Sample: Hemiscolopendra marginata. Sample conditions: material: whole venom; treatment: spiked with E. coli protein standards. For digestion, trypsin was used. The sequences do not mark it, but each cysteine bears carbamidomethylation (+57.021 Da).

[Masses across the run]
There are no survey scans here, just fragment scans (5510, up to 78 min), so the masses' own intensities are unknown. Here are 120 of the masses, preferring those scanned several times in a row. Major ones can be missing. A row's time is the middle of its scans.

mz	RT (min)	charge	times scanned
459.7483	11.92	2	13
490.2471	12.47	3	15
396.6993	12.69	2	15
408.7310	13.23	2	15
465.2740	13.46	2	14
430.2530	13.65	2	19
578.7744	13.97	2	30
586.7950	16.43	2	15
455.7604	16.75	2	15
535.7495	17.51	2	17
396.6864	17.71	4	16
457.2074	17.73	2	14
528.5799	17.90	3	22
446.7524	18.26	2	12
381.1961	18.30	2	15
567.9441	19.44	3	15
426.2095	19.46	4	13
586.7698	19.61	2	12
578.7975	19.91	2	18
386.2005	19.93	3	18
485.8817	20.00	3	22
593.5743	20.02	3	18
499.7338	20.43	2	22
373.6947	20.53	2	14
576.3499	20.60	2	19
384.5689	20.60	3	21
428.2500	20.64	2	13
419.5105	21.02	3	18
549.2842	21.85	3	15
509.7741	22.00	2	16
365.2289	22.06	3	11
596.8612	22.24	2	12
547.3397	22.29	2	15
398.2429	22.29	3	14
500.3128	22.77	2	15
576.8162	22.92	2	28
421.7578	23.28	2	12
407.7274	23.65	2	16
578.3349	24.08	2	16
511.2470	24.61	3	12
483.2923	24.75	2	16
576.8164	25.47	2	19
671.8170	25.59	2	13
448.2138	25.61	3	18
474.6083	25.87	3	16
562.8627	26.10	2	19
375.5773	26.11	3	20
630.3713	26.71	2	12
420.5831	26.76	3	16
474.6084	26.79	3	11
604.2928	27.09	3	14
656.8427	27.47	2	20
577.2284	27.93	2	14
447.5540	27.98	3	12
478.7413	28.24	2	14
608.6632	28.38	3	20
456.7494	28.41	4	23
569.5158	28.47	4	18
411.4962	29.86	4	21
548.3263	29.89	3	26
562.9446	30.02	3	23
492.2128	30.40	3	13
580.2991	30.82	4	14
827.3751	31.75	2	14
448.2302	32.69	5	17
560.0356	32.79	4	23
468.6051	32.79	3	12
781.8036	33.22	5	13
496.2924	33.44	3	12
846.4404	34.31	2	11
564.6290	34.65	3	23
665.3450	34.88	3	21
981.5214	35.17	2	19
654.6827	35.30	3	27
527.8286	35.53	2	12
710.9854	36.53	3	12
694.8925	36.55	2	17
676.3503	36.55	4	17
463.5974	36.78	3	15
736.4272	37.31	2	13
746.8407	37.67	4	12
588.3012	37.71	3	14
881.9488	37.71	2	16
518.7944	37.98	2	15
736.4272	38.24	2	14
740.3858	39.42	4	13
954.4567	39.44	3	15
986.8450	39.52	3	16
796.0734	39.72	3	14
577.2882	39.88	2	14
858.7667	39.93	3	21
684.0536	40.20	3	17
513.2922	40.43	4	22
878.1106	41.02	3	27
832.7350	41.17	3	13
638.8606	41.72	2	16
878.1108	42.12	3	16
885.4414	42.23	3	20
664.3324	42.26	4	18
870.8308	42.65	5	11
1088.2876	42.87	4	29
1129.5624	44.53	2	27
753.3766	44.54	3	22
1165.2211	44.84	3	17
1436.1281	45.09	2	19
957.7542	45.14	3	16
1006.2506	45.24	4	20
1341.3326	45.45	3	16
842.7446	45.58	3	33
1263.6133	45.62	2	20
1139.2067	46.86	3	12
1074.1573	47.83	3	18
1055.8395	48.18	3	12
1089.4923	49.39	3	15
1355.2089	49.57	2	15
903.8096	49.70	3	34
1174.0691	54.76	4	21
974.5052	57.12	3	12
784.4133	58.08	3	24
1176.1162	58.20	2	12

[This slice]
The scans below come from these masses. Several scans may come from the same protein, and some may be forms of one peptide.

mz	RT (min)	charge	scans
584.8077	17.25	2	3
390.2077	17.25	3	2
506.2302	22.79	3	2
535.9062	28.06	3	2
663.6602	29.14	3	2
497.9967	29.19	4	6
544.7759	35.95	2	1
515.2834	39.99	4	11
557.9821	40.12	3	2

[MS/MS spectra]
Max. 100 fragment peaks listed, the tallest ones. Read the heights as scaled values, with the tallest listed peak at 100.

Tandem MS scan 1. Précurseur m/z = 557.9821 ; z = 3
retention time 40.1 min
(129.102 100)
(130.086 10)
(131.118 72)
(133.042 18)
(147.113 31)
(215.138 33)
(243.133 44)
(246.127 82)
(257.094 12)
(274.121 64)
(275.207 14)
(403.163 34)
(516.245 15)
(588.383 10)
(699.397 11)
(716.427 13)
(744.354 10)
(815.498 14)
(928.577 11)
ID: ICLELDIVQEAIKK (prob. 99%)
Assignments: y1-H2O = 129.102, a2 = 246.127, b2 = 274.121, int. LE = 243.133, int. CLE = 403.163, int. LE-CO = 215.138, y1 = 147.113, immonium C(cam) = 133.042, b4 = 516.245, y7 = 815.498, y2 = 275.207, y6 = 716.427, y6-NH3 = 699.397, y8 = 928.577, y1-NH3 = 130.086, b6 = 744.354

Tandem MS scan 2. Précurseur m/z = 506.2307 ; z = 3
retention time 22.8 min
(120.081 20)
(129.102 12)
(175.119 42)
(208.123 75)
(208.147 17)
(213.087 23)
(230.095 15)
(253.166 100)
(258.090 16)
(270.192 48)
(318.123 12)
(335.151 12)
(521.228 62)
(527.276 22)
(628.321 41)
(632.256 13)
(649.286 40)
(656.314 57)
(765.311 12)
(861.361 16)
ID: LRPCEPDQWCR (prob. 99%)
Assignments: b2-NH3 = 253.166, y3 = 521.228, b5 = 656.314, b2 = 270.192, y1 = 175.119, a5 = 628.321, y4 = 649.286, int. PD = 213.087, b4 = 527.276, int. PC = 258.090, y6 = 861.361, int. PC-CO = 230.095, y4-NH3 = 632.256, y2-NH3 = 318.123, y2 = 335.151

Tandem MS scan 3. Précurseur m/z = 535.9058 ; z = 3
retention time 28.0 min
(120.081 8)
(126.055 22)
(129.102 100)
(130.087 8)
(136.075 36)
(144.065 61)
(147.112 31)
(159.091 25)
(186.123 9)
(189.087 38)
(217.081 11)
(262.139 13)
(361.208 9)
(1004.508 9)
ID: DTDGKYYDTWVDK (prob. 90%)
Assignments: y1-H2O = 129.102, a2 = 189.087, immonium Y = 136.075, y1 = 147.112, immonium W = 159.091, y2 = 262.139, b2 = 217.081, y3 = 361.208, int. GK = 186.123, y1-NH3 = 130.087

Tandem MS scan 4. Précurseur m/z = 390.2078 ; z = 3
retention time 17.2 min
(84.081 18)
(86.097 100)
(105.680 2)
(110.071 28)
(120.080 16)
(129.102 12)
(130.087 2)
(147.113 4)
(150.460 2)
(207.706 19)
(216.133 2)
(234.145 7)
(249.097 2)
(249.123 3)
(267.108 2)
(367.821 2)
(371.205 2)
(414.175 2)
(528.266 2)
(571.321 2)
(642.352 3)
ID: IFEHASIHSK (prob. 99%)
Assignments: immonium L/I = 86.097, immonium H = 110.071, immonium K-NH3 = 84.081, immonium F = 120.080, y1-H2O = 129.102, y2 = 234.145, y1 = 147.113, y6 = 642.352, int. EH = 267.108, int. FEH = 414.175, y5 = 571.321, y1-NH3 = 130.087, int. EH-H2O = 249.097, y3 = 371.205, y9++ = 528.266, y2-H2O = 216.133

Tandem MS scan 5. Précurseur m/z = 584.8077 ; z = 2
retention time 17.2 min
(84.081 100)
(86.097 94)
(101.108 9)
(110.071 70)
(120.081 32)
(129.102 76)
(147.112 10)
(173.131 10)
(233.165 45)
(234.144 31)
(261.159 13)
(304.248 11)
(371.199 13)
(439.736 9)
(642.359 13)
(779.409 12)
Same neutral mass as scan 4, at another charge and at about the same time. Shared peaks include that scan's y1, y2, y3 and y6.
ID: IFEHASIHSK (prob. 99%)
Assignments: immonium K-NH3 = 84.081, immonium L/I = 86.097, y1-H2O = 129.102, immonium H = 110.071, a2 = 233.165, immonium F = 120.081, y2 = 234.144, b2 = 261.159, y6 = 642.359, y3 = 371.199, y7 = 779.409, y1 = 147.112, immonium K = 101.108

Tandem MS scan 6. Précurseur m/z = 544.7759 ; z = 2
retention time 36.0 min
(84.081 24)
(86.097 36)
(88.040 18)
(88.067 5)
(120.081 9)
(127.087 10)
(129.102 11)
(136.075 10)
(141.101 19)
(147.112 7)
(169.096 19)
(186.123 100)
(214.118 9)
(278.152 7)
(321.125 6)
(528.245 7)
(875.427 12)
ID: NVSFLSYMK (prob. 99%)
Assignments: a2 = 186.123, immonium L/I = 86.097, immonium K-NH3 = 84.081, y7 = 875.427, y1-H2O = 129.102, immonium Y = 136.075, b2 = 214.118, immonium F = 120.081, y4 = 528.245, y2 = 278.152, y1 = 147.112

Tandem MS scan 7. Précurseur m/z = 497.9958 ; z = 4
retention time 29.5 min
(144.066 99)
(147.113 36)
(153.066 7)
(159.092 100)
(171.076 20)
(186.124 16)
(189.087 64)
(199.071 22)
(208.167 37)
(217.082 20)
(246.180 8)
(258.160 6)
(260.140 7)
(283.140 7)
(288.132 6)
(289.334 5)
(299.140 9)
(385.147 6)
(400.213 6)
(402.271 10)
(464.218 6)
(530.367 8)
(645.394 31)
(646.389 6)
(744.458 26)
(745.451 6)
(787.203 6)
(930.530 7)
Relative to scan 3, the neutral mass is about 383.26 Da heavier. Shared peaks include that scan's b2 and y1. Moved by the same mass: scan 3's y2 to 645.394 (y6 here), y3 to 744.458 (y7 here).
ID: DTDGKYYDTWVDKGVVK (prob. 99%)
Assignments: immonium W = 159.092, a2 = 189.087, y1 = 147.113, y6 = 645.394, y7 = 744.458, b2-H2O = 199.071, b2 = 217.082, int. GK = 186.124, y4 = 402.271, y2 = 246.180, y5 = 530.367, y8 = 930.530, int. TW-CO = 260.140, int. TW = 288.132

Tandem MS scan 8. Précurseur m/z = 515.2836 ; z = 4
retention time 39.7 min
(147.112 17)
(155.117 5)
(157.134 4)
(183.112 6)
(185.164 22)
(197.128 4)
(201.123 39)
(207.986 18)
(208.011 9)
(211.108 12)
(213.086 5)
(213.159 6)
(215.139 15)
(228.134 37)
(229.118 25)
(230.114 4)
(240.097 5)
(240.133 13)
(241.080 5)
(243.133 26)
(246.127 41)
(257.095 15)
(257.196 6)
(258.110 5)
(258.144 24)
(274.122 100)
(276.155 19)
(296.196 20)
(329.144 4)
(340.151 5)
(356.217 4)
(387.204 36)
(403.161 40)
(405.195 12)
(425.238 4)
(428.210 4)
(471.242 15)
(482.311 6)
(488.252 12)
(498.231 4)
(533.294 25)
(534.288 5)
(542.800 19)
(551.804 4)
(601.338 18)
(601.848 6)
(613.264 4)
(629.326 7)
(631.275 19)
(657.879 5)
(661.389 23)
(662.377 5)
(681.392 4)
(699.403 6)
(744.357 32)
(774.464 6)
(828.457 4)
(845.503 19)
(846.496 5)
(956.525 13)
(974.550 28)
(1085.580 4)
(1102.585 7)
Relative to scan 1, this peptide measures about 386.18 Da heavier. Shared peaks include that scan's b2, b6 and y1. Moved by the same mass: scan 1's y2 to 661.389 (y5 here).
ID: ICLELDIVQEAIKKEEK (prob. 99%)
Assignments: b2 = 274.122, a2 = 246.127, int. CLE = 403.161, int. LD-CO = 201.123, int. VQ = 228.134, b3 = 387.204, b6 = 744.357, y8 = 974.550, int. LE = 243.133, y4 = 533.294, int. LD = 229.118, y2-H2O = 258.144, y5 = 661.389, int. IV-CO = 185.164, y9-H2O++ = 542.800, y2 = 276.155, y7 = 845.503, y10++ = 601.338, y1 = 147.112, int. LELD = 471.242, int. LE-CO = 215.139, b8 = 956.525, y3 = 405.195, b5 = 629.326, y6 = 774.464, int. IV = 213.159, int. KK = 257.196, y11++ = 657.879, y9++ = 551.804, int. LEL = 356.217, int. VQEA = 428.210, y9-NH3 = 1085.580, int. QEA = 329.144, b4-H2O = 498.231

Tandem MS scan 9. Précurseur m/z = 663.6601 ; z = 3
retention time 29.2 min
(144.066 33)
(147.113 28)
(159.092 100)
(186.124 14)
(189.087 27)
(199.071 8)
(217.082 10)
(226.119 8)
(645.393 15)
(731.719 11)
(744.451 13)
Same neutral mass as scan 7, in a different charge state and at about the same time. The peaks in common include that scan's b2, y1, y6 and y7.
ID: DTDGKYYDTWVDKGVVK (prob. 90%)
Assignments: immonium W = 159.092, y1 = 147.113, a2 = 189.087, y6 = 645.393, int. GK = 186.124, y7 = 744.451, b2 = 217.082, b2-H2O = 199.071

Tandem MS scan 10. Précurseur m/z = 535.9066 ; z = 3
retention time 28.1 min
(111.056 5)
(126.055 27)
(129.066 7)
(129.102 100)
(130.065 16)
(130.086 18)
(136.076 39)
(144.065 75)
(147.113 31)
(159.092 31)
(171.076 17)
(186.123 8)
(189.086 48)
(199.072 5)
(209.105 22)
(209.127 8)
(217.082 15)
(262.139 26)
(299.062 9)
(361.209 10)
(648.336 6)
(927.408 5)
The same precursor as scan 3 and at about the same time. Shared peaks include that scan's b2, y1, y2 and y3.
ID: DTDGKYYDTWVDK (prob. 90%)
Assignments: y1-H2O = 129.102, a2 = 189.086, immonium Y = 136.076, y1 = 147.113, immonium W = 159.092, y2 = 262.139, y1-NH3 = 130.086, b2 = 217.082, y3 = 361.209, int. GK = 186.123, y5 = 648.336, b2-H2O = 199.072

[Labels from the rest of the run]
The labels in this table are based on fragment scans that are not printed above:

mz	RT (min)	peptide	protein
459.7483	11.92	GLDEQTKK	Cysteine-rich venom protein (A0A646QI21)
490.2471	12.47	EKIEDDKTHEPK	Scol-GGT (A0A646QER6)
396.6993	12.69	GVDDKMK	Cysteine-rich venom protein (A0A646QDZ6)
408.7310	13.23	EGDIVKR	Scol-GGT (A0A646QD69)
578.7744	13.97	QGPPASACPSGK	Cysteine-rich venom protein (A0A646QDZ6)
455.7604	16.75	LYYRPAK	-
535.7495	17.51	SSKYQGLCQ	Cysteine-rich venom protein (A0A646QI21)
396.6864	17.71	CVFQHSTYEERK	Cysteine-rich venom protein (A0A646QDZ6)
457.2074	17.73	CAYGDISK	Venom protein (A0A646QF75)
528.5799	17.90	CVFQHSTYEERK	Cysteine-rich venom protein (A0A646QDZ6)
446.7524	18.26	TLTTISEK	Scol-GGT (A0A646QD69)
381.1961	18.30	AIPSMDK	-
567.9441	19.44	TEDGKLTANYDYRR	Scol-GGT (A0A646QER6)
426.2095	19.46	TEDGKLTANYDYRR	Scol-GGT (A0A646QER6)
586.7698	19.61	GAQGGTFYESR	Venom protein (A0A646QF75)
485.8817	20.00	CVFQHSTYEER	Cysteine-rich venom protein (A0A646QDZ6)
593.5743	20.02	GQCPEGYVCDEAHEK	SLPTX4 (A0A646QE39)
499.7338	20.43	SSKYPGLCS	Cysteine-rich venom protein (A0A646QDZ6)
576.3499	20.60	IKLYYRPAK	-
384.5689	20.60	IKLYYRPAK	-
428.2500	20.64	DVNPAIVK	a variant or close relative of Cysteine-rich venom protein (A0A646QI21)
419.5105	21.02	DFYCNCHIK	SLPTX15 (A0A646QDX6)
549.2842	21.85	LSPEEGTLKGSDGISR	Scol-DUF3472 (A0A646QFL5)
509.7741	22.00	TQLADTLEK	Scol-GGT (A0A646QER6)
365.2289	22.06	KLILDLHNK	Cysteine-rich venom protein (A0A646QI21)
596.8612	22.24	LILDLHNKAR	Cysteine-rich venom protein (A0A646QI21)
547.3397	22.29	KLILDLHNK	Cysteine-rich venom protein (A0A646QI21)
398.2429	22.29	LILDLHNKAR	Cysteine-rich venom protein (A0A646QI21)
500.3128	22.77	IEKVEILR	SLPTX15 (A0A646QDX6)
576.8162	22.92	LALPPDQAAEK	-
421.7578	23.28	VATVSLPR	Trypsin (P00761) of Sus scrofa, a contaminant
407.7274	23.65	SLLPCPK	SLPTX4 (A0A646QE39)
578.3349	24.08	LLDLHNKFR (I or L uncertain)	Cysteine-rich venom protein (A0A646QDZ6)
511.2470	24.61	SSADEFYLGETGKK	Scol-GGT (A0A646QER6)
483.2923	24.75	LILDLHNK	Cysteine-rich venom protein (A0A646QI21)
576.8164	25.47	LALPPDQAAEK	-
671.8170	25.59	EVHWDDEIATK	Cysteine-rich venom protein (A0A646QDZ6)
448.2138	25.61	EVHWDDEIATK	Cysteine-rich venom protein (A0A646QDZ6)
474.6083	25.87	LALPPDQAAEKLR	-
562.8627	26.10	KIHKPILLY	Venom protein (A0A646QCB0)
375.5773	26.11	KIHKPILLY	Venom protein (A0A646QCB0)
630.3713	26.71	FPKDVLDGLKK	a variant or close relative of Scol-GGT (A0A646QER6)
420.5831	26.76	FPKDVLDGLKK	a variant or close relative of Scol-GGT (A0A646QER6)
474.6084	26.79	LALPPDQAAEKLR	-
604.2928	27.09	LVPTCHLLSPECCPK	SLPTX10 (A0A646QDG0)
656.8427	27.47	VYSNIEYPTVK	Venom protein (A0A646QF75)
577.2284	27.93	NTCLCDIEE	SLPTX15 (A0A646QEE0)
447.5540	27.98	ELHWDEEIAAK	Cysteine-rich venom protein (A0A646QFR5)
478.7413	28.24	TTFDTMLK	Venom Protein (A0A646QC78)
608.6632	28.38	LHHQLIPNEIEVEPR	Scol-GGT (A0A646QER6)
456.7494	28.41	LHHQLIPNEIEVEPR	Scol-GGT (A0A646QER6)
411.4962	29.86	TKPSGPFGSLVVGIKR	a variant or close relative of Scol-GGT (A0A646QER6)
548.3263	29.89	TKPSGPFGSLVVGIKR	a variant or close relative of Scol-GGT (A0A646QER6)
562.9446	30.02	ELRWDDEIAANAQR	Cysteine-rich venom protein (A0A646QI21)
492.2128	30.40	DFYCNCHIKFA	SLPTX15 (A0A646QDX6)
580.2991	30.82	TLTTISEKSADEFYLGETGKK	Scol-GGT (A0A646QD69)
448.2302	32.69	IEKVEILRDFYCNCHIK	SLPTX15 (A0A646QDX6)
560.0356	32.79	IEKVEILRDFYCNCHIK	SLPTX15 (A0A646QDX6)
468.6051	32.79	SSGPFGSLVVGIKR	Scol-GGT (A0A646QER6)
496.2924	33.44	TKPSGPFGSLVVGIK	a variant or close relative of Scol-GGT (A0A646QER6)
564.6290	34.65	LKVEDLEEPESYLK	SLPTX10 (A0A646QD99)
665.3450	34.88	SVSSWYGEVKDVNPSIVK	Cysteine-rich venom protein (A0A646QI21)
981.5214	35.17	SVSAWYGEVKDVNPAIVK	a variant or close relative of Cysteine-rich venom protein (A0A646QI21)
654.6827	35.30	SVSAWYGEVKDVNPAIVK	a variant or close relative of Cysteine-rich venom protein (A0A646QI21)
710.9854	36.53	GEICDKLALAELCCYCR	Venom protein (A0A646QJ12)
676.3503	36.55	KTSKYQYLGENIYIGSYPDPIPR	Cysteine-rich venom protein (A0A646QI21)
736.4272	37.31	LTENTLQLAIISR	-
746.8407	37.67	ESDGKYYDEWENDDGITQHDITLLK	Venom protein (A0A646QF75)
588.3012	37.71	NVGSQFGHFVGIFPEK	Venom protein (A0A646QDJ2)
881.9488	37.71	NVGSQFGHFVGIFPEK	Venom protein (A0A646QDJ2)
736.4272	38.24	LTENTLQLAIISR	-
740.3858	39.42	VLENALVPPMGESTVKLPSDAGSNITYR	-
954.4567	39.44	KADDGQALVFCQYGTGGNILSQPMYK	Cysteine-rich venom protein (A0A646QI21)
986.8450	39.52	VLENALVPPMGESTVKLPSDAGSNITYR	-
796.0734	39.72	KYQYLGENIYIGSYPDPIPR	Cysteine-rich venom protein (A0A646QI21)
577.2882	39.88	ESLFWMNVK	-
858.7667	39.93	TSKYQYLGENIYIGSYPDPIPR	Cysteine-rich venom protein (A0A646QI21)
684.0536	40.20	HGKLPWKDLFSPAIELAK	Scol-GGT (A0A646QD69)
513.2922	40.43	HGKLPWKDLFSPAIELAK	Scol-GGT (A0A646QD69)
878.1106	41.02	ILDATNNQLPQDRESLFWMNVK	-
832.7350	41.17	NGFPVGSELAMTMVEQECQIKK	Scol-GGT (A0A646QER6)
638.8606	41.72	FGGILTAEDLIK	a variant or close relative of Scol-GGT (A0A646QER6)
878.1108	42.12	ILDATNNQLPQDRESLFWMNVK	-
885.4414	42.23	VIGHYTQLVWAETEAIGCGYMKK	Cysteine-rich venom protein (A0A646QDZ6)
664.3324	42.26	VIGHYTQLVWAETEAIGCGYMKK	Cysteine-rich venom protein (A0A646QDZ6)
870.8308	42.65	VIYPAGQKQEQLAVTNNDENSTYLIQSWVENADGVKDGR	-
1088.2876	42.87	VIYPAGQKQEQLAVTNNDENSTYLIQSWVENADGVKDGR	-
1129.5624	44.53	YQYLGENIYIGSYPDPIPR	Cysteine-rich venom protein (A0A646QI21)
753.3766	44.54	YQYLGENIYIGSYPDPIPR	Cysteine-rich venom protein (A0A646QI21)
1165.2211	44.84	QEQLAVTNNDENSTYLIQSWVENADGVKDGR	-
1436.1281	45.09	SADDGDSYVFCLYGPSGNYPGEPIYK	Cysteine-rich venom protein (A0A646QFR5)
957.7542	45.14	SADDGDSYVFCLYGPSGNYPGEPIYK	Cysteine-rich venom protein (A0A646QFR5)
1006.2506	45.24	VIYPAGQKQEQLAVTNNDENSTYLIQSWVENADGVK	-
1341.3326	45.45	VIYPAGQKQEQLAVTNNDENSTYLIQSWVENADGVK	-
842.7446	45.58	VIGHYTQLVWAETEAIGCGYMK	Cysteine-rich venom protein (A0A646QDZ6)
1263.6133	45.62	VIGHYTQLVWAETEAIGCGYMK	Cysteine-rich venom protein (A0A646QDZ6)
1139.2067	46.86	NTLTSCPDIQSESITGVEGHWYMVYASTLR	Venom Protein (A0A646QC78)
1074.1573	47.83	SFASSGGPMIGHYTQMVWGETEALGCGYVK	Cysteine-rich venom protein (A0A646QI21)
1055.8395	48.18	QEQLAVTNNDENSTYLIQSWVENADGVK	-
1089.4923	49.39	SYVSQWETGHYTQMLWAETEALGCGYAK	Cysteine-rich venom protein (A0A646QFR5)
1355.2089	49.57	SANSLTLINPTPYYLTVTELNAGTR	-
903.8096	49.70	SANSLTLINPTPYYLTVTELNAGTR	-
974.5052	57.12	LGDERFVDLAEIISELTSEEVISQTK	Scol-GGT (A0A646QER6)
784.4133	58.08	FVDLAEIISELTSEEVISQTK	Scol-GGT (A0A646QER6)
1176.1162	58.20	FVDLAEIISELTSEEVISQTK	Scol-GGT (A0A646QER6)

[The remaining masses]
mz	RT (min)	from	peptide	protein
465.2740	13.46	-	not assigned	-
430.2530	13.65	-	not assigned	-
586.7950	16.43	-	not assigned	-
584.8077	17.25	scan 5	IFEHASIHSK	a variant or close relative of Venom Protein (A0A646QC78)
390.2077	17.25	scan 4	IFEHASIHSK	a variant or close relative of Venom Protein (A0A646QC78)
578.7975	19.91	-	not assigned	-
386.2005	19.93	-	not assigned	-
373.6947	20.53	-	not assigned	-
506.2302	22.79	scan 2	LRPCEPDQWCR	SLPTX11 (A0A646QFD0)
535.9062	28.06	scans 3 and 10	DTDGKYYDTWVDK	Venom Protein (A0A646QC78)
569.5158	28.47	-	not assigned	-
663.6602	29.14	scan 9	DTDGKYYDTWVDKGVVK	Venom Protein (A0A646QC78)
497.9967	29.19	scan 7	DTDGKYYDTWVDKGVVK	Venom Protein (A0A646QC78)
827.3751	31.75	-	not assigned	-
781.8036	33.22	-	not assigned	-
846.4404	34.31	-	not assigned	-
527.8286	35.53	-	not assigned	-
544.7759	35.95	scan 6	NVSFLSYMK	SLPTX10 (A0A646QD99)
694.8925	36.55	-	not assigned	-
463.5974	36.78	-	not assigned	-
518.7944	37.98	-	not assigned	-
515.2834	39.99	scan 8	ICLELDIVQEAIKKEEK	SLPTX10 (A0A646QD99)
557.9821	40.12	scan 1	ICLELDIVQEAIKK	SLPTX10 (A0A646QD99)
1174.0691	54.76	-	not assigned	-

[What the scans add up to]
- Scans 1, 6 and 8: 3 peptides of SLPTX10 (A0A646QD99, Hemiscolopendra marginata). These scans cover residues 45-53 and 85-101 of its 115 residues.
- Scans 3, 4, 5, 7, 9 and 10: 3 peptides of Venom Protein (A0A646QC78, Hemiscolopendra marginata) or of its close relatives.